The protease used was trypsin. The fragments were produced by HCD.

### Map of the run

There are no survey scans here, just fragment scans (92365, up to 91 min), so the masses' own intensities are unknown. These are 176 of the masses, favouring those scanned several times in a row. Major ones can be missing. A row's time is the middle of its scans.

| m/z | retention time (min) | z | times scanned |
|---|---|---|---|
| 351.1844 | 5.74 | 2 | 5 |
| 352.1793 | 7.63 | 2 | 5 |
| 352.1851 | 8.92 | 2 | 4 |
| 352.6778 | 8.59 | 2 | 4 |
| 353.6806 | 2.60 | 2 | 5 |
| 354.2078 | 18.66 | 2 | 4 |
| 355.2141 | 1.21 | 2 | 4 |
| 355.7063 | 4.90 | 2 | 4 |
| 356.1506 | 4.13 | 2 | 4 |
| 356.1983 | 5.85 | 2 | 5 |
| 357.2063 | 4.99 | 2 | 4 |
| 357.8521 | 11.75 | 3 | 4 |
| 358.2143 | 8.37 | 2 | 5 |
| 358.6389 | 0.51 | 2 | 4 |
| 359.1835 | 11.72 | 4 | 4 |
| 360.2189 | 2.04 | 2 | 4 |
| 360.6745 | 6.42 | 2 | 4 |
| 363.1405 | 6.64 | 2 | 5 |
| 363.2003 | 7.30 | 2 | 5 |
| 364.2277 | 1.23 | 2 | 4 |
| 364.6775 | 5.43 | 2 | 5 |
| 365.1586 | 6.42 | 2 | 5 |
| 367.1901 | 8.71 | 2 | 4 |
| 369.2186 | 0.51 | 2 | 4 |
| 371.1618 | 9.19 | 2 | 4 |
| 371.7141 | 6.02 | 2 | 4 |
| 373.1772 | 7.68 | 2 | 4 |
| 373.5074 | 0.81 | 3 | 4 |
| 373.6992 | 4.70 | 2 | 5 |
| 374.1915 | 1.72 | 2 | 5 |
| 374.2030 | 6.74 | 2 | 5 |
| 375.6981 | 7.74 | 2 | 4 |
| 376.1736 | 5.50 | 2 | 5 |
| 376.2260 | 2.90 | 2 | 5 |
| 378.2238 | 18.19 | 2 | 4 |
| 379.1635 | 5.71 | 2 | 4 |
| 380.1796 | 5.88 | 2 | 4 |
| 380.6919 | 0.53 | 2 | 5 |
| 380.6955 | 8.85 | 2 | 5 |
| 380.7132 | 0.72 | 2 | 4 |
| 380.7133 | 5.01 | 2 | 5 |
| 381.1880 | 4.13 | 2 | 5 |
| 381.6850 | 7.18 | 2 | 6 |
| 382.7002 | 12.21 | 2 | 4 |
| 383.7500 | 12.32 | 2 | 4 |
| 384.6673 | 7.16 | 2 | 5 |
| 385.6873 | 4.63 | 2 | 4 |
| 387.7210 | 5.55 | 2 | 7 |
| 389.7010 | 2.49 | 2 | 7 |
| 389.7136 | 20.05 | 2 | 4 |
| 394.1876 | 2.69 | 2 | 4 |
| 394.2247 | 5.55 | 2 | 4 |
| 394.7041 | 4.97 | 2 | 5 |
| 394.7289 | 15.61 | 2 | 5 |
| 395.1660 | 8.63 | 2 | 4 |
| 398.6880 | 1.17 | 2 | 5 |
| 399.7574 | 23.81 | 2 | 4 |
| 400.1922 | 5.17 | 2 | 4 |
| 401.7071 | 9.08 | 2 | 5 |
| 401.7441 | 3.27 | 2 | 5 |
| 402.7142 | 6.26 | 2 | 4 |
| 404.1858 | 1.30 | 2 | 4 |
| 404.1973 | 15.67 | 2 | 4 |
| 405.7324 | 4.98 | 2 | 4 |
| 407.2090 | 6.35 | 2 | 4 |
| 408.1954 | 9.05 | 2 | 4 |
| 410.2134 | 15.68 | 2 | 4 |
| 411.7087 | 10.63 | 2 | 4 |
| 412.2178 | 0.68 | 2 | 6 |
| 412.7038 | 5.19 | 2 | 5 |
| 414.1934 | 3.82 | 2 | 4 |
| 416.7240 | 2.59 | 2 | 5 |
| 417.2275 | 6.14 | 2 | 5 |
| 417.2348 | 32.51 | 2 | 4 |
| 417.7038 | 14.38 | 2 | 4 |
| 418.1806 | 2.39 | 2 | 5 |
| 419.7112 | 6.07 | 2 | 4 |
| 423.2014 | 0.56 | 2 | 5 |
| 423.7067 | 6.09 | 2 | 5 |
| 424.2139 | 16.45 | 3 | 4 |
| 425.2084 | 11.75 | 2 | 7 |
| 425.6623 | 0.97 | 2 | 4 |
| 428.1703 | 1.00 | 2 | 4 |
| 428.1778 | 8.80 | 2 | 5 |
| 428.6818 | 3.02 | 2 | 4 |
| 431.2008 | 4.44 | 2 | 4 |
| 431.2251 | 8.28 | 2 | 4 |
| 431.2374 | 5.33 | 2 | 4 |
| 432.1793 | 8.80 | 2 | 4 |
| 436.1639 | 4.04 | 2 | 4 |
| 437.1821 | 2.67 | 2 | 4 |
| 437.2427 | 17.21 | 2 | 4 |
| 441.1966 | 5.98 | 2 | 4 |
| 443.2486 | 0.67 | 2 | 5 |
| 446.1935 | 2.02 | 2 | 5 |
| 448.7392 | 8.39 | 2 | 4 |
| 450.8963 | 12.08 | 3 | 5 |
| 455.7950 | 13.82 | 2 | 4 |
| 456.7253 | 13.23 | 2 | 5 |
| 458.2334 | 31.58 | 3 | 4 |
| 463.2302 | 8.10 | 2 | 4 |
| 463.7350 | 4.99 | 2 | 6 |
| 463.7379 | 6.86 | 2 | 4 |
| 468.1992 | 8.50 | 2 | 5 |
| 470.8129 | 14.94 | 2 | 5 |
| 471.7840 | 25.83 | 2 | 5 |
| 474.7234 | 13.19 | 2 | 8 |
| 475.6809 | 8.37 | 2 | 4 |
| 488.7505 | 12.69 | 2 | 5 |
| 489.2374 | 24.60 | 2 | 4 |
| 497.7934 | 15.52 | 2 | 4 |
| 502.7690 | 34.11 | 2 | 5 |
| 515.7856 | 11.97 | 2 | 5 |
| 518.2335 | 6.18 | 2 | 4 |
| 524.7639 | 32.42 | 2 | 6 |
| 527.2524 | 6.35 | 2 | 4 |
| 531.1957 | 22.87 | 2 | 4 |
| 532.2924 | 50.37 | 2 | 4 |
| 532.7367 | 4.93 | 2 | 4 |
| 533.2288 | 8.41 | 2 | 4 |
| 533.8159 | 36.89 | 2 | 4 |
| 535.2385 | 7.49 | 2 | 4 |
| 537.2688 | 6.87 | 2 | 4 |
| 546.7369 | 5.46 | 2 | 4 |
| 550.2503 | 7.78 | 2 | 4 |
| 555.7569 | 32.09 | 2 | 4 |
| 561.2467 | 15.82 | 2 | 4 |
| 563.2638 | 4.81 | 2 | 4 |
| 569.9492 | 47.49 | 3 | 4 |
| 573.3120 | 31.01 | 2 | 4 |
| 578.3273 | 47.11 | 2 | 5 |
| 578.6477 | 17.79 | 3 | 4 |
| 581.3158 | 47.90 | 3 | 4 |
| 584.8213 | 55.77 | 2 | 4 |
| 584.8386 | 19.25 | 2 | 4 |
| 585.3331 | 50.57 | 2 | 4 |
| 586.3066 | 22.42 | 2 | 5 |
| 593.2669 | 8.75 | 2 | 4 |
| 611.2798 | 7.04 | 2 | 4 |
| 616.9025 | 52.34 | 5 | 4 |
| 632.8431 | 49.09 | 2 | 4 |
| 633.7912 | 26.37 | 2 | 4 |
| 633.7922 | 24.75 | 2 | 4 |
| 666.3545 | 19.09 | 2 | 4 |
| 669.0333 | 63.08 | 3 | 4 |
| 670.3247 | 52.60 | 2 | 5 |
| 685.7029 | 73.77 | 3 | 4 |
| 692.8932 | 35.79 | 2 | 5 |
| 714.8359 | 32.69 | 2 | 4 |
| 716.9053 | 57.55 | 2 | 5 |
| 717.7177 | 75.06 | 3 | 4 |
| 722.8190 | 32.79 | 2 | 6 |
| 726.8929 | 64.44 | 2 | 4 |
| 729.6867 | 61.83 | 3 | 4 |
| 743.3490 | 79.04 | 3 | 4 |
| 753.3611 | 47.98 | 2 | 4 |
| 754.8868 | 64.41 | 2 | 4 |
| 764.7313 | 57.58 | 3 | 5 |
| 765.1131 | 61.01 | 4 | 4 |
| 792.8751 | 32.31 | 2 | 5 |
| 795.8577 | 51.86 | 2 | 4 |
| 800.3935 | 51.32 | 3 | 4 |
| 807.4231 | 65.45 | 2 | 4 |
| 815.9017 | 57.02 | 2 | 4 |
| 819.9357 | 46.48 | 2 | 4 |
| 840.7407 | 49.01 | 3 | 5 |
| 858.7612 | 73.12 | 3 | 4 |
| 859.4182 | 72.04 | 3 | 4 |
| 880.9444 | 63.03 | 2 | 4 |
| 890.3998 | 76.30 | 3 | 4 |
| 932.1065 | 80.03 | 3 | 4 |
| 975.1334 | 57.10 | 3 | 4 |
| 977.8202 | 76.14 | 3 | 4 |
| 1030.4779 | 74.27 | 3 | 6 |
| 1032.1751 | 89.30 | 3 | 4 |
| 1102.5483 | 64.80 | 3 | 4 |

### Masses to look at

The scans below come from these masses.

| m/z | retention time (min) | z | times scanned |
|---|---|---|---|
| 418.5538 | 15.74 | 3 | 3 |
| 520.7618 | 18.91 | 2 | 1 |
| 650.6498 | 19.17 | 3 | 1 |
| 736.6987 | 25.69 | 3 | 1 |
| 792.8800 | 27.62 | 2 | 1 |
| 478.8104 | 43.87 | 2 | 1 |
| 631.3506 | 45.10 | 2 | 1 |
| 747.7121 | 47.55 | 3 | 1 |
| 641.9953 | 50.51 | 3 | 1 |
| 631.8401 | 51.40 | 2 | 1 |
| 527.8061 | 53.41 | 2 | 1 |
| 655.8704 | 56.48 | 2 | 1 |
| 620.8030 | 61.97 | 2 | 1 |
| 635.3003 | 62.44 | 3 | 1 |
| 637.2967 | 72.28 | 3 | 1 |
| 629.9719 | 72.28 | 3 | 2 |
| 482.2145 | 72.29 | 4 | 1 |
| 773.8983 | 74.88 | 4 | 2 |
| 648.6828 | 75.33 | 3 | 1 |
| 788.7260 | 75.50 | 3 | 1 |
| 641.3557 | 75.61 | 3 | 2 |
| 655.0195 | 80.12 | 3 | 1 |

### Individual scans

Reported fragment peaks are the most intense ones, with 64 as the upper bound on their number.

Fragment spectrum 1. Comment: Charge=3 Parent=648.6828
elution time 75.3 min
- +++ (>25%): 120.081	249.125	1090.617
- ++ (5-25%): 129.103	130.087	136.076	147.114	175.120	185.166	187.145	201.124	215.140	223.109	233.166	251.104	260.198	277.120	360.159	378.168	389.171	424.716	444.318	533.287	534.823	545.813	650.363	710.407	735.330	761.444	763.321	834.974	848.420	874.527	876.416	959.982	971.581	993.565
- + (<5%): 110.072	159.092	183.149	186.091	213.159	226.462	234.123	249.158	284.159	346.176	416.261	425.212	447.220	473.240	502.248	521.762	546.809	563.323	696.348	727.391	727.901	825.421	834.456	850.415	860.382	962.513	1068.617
Annotated peaks: none
ID: unidentified

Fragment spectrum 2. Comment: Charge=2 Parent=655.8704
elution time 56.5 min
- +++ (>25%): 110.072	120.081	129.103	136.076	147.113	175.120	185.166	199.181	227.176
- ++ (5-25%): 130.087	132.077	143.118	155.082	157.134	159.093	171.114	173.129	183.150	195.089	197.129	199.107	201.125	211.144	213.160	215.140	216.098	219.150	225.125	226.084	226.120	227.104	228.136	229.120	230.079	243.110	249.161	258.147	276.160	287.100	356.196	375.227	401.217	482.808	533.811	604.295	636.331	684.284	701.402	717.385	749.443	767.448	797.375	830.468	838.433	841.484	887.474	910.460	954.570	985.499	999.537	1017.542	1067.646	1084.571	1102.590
Annotated peaks:
y1	147.113
y2	276.160
y3	375.227
y5	636.331
y7	838.433
y8	985.499
y9	1084.571
b2	227.176
y1-H2O	129.103
y1-NH3	130.087
y2-H2O	258.147
a2	199.181
immonium F	120.081
ID: LIVFTTNFVEK
Assignment confidence: almost certain, 99%
Next best: nothing close

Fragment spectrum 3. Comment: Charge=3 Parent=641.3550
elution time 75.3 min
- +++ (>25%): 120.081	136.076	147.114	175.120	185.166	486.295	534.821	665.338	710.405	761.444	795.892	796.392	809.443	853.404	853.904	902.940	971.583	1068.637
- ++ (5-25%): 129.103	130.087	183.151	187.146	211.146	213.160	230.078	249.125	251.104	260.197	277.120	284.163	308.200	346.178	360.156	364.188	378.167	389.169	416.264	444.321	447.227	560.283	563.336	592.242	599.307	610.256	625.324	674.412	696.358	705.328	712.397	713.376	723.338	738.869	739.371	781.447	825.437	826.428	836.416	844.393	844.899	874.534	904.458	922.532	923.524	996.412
Annotated peaks:
y1	147.114
y2	260.197
y3(2+)	187.146
y4	444.321
y6	674.412
y7	761.444
y8	874.534
y9	971.583
y9(2+)	486.295
y10	1068.637
y10(2+)	534.821
b2	277.120
b3	378.167
y1-H2O	129.103
y1-NH3	130.087
b3-H2O	360.156
b6-H2O	723.338
b7-H2O	836.416
a2	249.125
internal-LPP	308.200
internal-LSY-H2O	346.178
internal-LSY	364.188
internal-STEA	389.169
internal-PLSTEA	599.307
internal-PPLSTE	625.324
immonium F	120.081
immonium Y	136.076
ID: FETLSYLPPLSTEALLK
Assignment confidence: almost certain, 99%
Next best: nothing close

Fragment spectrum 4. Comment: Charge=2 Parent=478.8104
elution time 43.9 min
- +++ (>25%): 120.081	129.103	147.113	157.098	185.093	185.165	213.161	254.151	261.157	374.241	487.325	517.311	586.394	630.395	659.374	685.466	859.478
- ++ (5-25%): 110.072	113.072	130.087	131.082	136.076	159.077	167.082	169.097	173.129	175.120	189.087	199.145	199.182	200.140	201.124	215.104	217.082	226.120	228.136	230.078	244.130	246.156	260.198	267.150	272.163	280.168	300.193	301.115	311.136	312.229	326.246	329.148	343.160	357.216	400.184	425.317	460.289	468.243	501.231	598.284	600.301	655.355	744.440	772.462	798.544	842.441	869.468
Annotated peaks:
y1	147.113
y2	261.157
y3	374.241
y4	487.325
y5	586.394
y6	685.466
y7	798.544
b2	159.077
b3	272.163
y1-H2O	129.103
y1-NH3	130.087
y2-NH3	244.130
y3-NH3	357.216
b3-H2O	254.151
a2	131.082
internal-SLV	300.193
internal-LVV	312.229
internal-VLL	326.246
internal-LVVL	425.317
ID: ASLVVLLNK
Assignment confidence: almost certain, 99%
Next best: nothing close

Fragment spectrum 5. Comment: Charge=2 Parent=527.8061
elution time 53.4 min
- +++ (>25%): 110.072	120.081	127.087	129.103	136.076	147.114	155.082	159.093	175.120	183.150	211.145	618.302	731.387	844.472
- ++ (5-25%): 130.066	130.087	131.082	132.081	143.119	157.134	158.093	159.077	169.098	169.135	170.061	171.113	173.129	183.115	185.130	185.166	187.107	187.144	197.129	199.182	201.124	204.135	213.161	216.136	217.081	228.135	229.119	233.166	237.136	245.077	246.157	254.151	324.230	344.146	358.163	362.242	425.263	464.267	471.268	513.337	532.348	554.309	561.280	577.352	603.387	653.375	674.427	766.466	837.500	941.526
Annotated peaks:
y1	175.120
y2	246.157
y4	561.280
y5	618.302
y6	731.387
y7	844.472
y8	941.526
y8(2+)	471.268
b2	211.145
b3	324.230
y1-NH3	158.093
a2	183.150
immonium W	159.093
ID: LPILGWEAR
Assignment confidence: almost certain, 99%
Next best: nothing close

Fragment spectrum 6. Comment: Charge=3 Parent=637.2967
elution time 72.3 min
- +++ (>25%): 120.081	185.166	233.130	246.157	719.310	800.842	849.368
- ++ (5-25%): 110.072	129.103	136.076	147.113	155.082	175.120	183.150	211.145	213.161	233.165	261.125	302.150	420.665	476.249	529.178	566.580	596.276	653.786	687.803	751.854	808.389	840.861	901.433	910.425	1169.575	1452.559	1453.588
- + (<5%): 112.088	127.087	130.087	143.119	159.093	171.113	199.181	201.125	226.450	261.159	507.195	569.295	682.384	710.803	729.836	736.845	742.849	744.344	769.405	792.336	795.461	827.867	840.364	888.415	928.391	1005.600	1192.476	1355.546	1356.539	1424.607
Annotated peaks:
y1	175.120
y2	246.157
y4	476.249
y10	1169.575
y11(2+)	653.786
y12(2+)	719.310
y13(2+)	800.842
y14(2+)	849.368
y14(3+)	566.580
b2	213.161
y12-NH3(2+)	710.803
y13-NH3(2+)	792.336
y14-H2O(2+)	840.364
y14-NH3(2+)	840.861
a2	185.166
internal-LP-CO	183.150
internal-LP	211.145
internal-PY-CO	233.130
internal-PY	261.125
internal-PYMD[+21.9819]	529.178
immonium R-NH3	112.088
immonium F	120.081
immonium Y	136.076
ID: VLPYMDFVFGNETEAR with a sodium ion in place of a proton (+21.982 Da); the site is not settled
Assignment confidence: highly likely, 90%
Next best: nothing close

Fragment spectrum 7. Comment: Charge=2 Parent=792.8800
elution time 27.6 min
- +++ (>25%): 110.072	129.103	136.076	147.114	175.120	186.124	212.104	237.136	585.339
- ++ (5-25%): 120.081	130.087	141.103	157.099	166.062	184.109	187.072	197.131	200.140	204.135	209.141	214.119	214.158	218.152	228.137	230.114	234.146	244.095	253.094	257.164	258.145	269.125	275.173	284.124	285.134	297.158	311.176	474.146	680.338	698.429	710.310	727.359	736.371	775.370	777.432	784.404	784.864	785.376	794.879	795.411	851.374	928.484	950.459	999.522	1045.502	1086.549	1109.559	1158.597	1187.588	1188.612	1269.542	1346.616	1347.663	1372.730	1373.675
Annotated peaks:
y1	147.114
y2	275.173
y5	585.339
y6	698.429
y8	928.484
y9	999.522
y10	1086.549
y11	1187.588
y13	1373.675
b2	212.104
b3	269.125
y1-H2O	129.103
y1-NH3	130.087
y2-H2O	257.164
y2-NH3	258.145
y14-NH3(2+)	727.359
a2	184.109
internal-PGE	284.124
ID: NPGETSADDLPNVQK
Assignment confidence: almost certain, 99%
Next best: nothing close

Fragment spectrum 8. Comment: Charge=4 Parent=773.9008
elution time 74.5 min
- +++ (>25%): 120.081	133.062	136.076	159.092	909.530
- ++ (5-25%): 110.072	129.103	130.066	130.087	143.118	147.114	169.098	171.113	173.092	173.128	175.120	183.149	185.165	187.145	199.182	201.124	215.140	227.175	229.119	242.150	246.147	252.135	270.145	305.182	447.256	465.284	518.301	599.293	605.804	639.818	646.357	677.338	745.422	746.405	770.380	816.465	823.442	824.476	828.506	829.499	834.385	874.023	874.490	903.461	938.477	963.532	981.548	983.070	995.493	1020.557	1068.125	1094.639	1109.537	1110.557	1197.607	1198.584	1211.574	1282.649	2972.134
Annotated peaks:
y1	175.120
y9	1110.557
y10	1197.607
y10(2+)	599.293
y12(2+)	677.338
y13(2+)	770.380
b9	981.548
b10	1094.639
y8-H2O	995.493
y11-H2O(2+)	639.818
b9-H2O	963.532
a2	215.140
immonium H	110.072
immonium W	159.092
ID: ELERPLVGSILQSMWGVSPTHMVWSPR
Assignment confidence: highly likely, 90%
Next best: nothing close

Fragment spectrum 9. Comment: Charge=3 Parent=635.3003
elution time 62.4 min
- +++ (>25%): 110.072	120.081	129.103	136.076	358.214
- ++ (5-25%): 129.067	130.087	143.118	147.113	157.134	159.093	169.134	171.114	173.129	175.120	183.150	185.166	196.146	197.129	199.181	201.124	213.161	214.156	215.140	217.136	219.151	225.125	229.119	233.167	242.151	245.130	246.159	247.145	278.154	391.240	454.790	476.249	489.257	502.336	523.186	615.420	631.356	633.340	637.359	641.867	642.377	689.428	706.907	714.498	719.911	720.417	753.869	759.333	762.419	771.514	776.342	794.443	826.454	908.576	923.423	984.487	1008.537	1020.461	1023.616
Compared with scan 6, this peptide measures about 5.99 Da lighter. The peaks in common include scan 6's b2, y1, y2 and y4.
Annotated peaks:
y1	175.120
y2	246.159
y4	476.249
y8	923.423
b2	213.161
y7-NH3	759.333
a2	185.166
internal-PYM[+15.9949]D	523.186
immonium F	120.081
immonium Y	136.076
ID: VLPYM[+15.9949]DFVFGNETEAR
Assignment confidence: highly likely, 90%
Next best: nothing close

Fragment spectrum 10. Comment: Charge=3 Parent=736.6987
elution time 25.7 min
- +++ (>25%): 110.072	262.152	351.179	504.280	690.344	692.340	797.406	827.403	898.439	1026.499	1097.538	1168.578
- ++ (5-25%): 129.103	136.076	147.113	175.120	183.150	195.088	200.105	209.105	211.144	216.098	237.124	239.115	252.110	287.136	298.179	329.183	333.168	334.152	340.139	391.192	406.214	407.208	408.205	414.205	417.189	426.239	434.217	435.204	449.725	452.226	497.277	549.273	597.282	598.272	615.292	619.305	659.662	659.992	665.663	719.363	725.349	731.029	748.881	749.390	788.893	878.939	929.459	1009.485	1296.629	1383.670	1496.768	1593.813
Annotated peaks:
y1	175.120
y2	262.152
y3	391.192
y4	504.280
y5	619.305
y6	690.344
y7	827.403
y7(2+)	414.205
y8	898.439
y8(2+)	449.725
y9	1026.499
y10	1097.538
y10(2+)	549.273
y11	1168.578
y12	1296.629
y13	1383.670
y13(2+)	692.340
y14(2+)	748.881
y15	1593.813
y15(2+)	797.406
y16(2+)	878.939
y17(2+)	929.459
y18(3+)	665.663
b3	351.179
b4	452.226
b5	615.292
y9-NH3	1009.485
y15-NH3(2+)	788.893
b3-H2O	333.168
b3-NH3	334.152
b4-H2O	434.217
b4-NH3	435.204
b5-H2O	597.282
b5-NH3	598.272
precursor-NH3(3+)	731.029
internal-PL-CO	183.150
internal-QA	200.105
internal-AH	209.105
internal-PL	211.144
internal-SQ	216.098
internal-HT	239.115
internal-NH	252.110
internal-SQA	287.136
internal-PLS	298.179
internal-LSQ	329.183
internal-PLSQ	426.239
internal-PLSQA	497.277
immonium H	110.072
immonium Y	136.076
ID: VNHTYPLSQAAQAHADLESR
Assignment confidence: almost certain, 99%
Next best: nothing close

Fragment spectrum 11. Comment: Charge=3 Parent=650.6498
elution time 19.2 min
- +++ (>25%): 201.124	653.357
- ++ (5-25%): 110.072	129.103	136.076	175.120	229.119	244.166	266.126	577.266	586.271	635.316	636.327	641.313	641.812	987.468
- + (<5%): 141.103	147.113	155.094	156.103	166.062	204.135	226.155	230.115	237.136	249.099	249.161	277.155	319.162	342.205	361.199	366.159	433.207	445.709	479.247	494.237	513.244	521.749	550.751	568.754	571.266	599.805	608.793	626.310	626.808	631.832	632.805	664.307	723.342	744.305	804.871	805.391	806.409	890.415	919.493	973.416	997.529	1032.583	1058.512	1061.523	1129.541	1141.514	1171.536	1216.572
Annotated peaks:
y1	147.113
y2	244.166
y7	890.415
y7(2+)	445.709
y8	987.468
y8(2+)	494.237
y9	1058.512
y10	1129.541
y11	1216.572
y11(2+)	608.793
y13(2+)	723.342
y14(2+)	804.871
b2	229.119
b3	342.205
y1-H2O	129.103
y2-H2O	226.155
y12-NH3(2+)	664.307
a2	201.124
internal-SAA	230.115
internal-PHENEH	744.305
immonium H	110.072
immonium Y	136.076
ID: DIIYTQSAAPHENEHPK
Assignment confidence: almost certain, 99%
Next best: nothing close

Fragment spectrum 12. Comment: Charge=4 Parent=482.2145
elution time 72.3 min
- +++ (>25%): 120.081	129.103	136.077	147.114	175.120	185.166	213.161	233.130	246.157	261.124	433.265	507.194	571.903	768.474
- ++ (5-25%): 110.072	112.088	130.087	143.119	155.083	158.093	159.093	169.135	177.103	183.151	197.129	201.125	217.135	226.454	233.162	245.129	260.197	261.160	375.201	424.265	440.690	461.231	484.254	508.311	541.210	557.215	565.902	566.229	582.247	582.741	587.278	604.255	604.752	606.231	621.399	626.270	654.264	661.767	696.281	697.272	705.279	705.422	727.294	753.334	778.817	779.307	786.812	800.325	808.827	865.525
Annotated peaks:
y1	175.120
y2	246.157
y3	375.201
y11(2+)	661.767
y12(2+)	727.294
y13(2+)	808.827
b2	213.161
y1-NH3	158.093
y5-H2O	587.278
a2	185.166
immonium R-NH3	112.088
immonium F	120.081
immonium Y	136.077
ID: VLPYMDFVFGNETEAR with a calcium ion in place of two protons (+37.947 Da) (unlocalised)
Assignment confidence: about even, 40%
Next best: nothing close

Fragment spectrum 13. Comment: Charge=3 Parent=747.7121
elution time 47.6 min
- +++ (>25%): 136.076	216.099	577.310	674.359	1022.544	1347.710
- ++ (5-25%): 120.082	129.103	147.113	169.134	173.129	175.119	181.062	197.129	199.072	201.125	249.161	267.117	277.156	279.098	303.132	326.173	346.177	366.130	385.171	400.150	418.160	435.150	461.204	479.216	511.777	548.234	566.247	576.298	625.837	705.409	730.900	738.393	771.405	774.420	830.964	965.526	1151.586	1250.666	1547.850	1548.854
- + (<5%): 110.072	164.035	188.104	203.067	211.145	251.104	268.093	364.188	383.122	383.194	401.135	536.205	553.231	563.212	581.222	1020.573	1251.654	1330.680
Annotated peaks:
y1	175.119
y5	577.310
y6	705.409
y8	965.526
y9	1022.544
y9(2+)	511.777
y10	1151.586
y10(2+)	576.298
y11	1250.666
y11(2+)	625.837
y12	1347.710
y12(2+)	674.359
y13(2+)	730.900
y14	1547.850
y14(2+)	774.420
y15(2+)	830.964
b2	216.099
b3	303.132
b4	418.160
b5	581.222
y12-NH3	1330.680
b2-NH3	199.072
b4-H2O	400.150
b4-NH3	401.135
b5-H2O	563.212
a2	188.104
a5	553.231
internal-PV-CO	169.134
internal-IS-CO	173.129
internal-PV	197.129
internal-IS	201.125
internal-SD	203.067
internal-IP	211.145
internal-YI-CO	249.161
internal-DY-CO	251.104
internal-YI	277.156
internal-DY	279.098
internal-PVE	326.173
internal-YIS-H2O	346.177
internal-YIS	364.188
internal-SDY	366.130
internal-PVEG	383.194
internal-SDYI	479.216
immonium Y	136.076
y14+i	1548.854
ID: SQSDYISIPVEGPYKPAAYR
Assignment confidence: almost certain, 99%
Next best: nothing close

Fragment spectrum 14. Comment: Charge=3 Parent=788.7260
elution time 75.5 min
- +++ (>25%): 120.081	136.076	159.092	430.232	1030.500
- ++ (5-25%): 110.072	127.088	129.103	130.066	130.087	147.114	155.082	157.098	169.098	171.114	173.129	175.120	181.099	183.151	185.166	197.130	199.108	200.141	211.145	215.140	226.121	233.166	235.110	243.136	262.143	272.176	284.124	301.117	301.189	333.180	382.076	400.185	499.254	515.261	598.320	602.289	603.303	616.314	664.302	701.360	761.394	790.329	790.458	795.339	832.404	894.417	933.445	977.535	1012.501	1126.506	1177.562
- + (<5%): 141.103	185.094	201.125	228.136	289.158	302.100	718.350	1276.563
Annotated peaks:
y1	175.120
y2	289.158
y4	515.261
y5	602.289
y6	701.360
y7	832.404
y8	933.445
y9	1030.500
b2	157.098
b6	603.303
b7	718.350
y9-H2O	1012.501
a2	129.103
internal-DAD	302.100
immonium F	120.081
immonium Y	136.076
ID: VGIFDADVYGPSLPTMVSPENR
Assignment confidence: almost certain, 99%
Next best: nothing close
Another precursor seems to contribute: VGDQVVYTSSFFGDELWPADK, 3+, precursor 787.38. Ions: y1 147.114, y2 262.143, y3 333.180, b4 400.185, y4 430.232, b5 499.254, b6 598.320, y5 616.314, y10 1177.562

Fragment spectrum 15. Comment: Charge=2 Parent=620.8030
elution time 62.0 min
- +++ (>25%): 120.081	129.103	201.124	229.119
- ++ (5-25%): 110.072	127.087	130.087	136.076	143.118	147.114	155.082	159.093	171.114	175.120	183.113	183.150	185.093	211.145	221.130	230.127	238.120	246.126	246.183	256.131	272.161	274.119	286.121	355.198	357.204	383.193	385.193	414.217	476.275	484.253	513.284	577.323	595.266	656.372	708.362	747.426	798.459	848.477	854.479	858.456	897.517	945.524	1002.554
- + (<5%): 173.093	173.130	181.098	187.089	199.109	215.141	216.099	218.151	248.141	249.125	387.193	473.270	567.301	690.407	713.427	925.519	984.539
Annotated peaks:
y1	147.114
y2	218.151
y5	595.266
y6	708.362
y1-H2O	129.103
y1-NH3	130.087
y2-NH3	201.124
a2	248.141
immonium F	120.081
immonium W	159.093
ID: QFAWLFDDAK
Assignment confidence: highly likely, 90%
Next best: nothing close

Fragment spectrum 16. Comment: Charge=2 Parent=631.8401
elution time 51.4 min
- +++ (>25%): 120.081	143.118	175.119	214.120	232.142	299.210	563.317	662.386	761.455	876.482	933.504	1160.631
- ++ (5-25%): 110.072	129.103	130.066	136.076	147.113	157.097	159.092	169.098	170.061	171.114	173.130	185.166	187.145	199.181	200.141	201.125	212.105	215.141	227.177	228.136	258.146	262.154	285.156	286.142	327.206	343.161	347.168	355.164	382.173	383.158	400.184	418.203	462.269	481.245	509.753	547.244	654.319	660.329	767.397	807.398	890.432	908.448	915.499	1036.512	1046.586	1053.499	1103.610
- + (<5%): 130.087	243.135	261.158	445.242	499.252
Annotated peaks:
y1	175.119
y2	232.142
y3	347.168
y4	418.203
y5	547.244
y6	660.329
y7	807.398
y8	908.448
y9	1036.512
b2	227.177
y8-H2O	890.432
y9-H2O(2+)	509.753
a2	199.181
immonium F	120.081
ID: LLQTFLEAN[+0.9840]GR
Assignment confidence: almost certain, 99%
Next best: nothing close

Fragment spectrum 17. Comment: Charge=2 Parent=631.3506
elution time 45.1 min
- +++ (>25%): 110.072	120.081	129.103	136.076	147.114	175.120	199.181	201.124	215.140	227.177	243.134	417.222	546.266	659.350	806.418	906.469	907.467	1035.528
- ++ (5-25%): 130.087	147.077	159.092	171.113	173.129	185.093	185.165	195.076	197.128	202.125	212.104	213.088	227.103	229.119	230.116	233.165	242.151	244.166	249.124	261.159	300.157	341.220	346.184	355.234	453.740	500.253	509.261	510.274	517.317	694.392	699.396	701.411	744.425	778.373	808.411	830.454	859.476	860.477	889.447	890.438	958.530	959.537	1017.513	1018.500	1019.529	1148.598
Compared with scan 16, this peptide measures about 0.98 Da lighter. Shared peaks include scan 16's b2 and y1. Moved by the same mass: scan 16's y3 to 346.184, y4 to 417.222, y5 to 546.266, y6 to 659.350, y7 to 806.418.
Annotated peaks:
y1	175.120
y3	346.184
y4	417.222
y5	546.266
y6	659.350
y7	806.418
y8	907.467
y9	1035.528
b2	227.177
b3	355.234
y8-NH3	890.438
y9-H2O	1017.513
y9-NH3	1018.500
y9-H2O(2+)	509.261
a2	199.181
internal-QT-H2O	212.104
internal-LE-CO	215.140
internal-QT	230.116
internal-FL-CO	233.165
internal-LQ	242.151
internal-LE	243.134
internal-TF	249.124
internal-FL	261.159
immonium F	120.081
ID: LLQTFLEANGR
Assignment confidence: almost certain, 99%
Next best: nothing close

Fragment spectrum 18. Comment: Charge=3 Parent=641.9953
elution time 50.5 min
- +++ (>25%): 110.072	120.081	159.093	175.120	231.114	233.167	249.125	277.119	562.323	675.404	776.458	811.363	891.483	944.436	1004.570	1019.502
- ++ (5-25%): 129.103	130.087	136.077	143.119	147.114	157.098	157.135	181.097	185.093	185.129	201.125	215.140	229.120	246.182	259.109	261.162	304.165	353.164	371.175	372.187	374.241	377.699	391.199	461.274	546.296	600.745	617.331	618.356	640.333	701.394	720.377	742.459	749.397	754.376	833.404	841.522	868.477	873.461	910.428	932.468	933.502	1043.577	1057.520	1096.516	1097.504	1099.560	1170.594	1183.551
Annotated peaks:
y1	175.120
y2	304.165
y4	546.296
y5	617.331
y6	754.376
y6(2+)	377.699
b8	944.436
b9	1057.520
b10	1170.594
immonium H	110.072
ID: RAELTEEDILHAIEER
Assignment confidence: more likely than not, 70%
Next best: nothing close
Another precursor seems to contribute: EFIDTLTSQVK, 2+, precursor 640.84. Ions: y1 147.114, y2 246.182, b2 277.119, y3 374.241, y4 461.274, y5 562.323, y6 675.404, y7 776.458, y8 891.483, y9 1004.570

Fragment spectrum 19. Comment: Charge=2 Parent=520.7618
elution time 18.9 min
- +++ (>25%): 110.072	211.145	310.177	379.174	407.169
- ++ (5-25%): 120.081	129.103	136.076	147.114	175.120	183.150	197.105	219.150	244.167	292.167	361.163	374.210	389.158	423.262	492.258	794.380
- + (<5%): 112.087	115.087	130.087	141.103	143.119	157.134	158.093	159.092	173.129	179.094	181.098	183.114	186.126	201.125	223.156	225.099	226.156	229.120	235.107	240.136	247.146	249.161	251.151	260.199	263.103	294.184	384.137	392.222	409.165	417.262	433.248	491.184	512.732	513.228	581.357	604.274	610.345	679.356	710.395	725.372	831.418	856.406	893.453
Annotated peaks:
y1	175.120
y3	417.262
y5	679.356
y6	794.380
y7	893.453
b2	247.146
y1-NH3	158.093
a2	219.150
immonium R-NH3	112.087
immonium F	120.081
ID: FVDFDNKR
Assignment confidence: more likely than not, 70%
Next best: nothing close

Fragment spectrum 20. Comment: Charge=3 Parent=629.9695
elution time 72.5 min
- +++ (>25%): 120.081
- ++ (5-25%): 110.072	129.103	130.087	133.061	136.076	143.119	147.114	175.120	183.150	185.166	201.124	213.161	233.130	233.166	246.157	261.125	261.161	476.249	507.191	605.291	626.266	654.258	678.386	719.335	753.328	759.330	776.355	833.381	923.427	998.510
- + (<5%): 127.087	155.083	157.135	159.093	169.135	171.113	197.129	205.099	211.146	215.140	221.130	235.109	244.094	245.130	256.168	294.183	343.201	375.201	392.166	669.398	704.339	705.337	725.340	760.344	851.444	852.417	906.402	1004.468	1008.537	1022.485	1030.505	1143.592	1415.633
Against scan 9, this peptide measures about 15.99 Da lighter. Shared peaks include scan 9's b2, y1, y2, y4 and y8.
Annotated peaks:
y1	175.120
y2	246.157
y3	375.201
y4	476.249
y5	605.291
y7	776.355
y8	923.427
y12	1415.633
b2	213.161
y7-NH3	759.330
y8-NH3	906.402
a2	185.166
internal-LP-CO	183.150
internal-FG	205.099
internal-LP	211.146
internal-PY-CO	233.130
internal-NE	244.094
internal-PY	261.125
internal-PYM	392.166
internal-PYMD	507.191
internal-PYMDF	654.258
internal-PYMDFV	753.328
immonium F	120.081
immonium Y	136.076
ID: VLPYMDFVFGNETEAR
Assignment confidence: almost certain, 99%
Next best: nothing close

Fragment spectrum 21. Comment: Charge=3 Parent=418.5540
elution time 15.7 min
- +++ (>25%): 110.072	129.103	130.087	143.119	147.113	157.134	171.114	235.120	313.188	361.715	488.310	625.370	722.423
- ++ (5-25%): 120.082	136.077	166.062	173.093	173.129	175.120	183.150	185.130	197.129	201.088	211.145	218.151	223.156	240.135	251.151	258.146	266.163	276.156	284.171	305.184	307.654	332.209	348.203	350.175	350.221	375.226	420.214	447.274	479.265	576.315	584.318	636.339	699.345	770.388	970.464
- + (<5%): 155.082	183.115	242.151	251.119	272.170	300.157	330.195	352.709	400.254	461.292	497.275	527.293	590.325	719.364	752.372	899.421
Annotated peaks:
y1	147.113
y2	284.171
y5	527.293
y6	584.318
y7	699.345
y7(2+)	350.175
y8	770.388
y9	899.421
y10	970.464
b2	185.130
y1-H2O	129.103
y1-NH3	130.087
y2-H2O	266.163
y8-H2O	752.372
a2	157.134
internal-AVA	242.151
internal-VAE	300.157
immonium H	110.072
ID: LAVAEAN[+0.9840]GSGVHK
Assignment confidence: almost certain, 99%
Next best: nothing close

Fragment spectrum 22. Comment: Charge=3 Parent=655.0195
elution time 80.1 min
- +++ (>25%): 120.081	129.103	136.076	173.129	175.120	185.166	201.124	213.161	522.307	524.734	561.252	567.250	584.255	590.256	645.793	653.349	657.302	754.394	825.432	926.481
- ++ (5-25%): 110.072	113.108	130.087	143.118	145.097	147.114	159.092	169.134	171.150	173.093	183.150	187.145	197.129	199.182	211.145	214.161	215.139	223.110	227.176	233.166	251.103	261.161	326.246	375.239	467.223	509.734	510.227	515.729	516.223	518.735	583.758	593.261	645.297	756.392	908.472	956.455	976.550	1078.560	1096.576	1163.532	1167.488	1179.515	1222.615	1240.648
Annotated peaks:
y1	175.120
y3	375.239
y4	522.307
y5	653.349
y6	754.394
y7	825.432
y8	926.481
y12	1240.648
b2	213.161
b3	326.246
y8-H2O	908.472
a2	185.166
internal-TA-CO	145.097
internal-TA	173.093
internal-SL-CO	173.129
internal-LT-CO	187.145
internal-LT-H2O	197.129
internal-IL-CO	199.182
internal-SL	201.124
internal-LT	215.139
internal-SY-CO	223.110
internal-IL	227.176
internal-LF-CO	233.166
internal-SY	251.103
internal-LF	261.161
immonium F	120.081
immonium Y	136.076
ID: VILFSYGSGLTATMFSLR
Assignment confidence: almost certain, 99%
Next best: nothing close

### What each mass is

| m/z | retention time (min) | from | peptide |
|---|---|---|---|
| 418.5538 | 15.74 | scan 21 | LAVAEAN[+0.9840]GSGVHK |
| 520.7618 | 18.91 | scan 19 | FVDFDNKR (uncertain) |
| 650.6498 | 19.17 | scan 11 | DIIYTQSAAPHENEHPK |
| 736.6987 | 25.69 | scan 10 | VNHTYPLSQAAQAHADLESR |
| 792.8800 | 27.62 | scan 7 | NPGETSADDLPNVQK |
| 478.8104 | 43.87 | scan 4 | ASLVVLLNK |
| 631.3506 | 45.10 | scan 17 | LLQTFLEANGR |
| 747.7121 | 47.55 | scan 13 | SQSDYISIPVEGPYKPAAYR |
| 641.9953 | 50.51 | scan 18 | RAELTEEDILHAIEER (uncertain) |
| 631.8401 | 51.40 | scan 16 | LLQTFLEAN[+0.9840]GR |
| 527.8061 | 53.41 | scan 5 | LPILGWEAR |
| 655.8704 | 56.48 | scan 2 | LIVFTTNFVEK |
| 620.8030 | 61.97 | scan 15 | QFAWLFDDAK |
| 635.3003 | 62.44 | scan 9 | VLPYM[+15.9949]DFVFGNETEAR |
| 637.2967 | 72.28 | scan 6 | VLPYMDFVFGNETEAR + a sodium ion in place of a proton (+21.982 Da) (site open) |
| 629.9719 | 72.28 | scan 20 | VLPYMDFVFGNETEAR |
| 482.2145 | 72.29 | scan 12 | VLPYMDFVFGNETEAR with a calcium ion in place of two protons (+37.947 Da); the site is not settled (only a guess) |
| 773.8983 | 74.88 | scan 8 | ELERPLVGSILQSMWGVSPTHMVWSPR |
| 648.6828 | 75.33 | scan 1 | unknown |
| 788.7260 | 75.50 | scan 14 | VGIFDADVYGPSLPTMVSPENR |
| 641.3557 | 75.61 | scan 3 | FETLSYLPPLSTEALLK |
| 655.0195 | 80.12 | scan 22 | VILFSYGSGLTATMFSLR |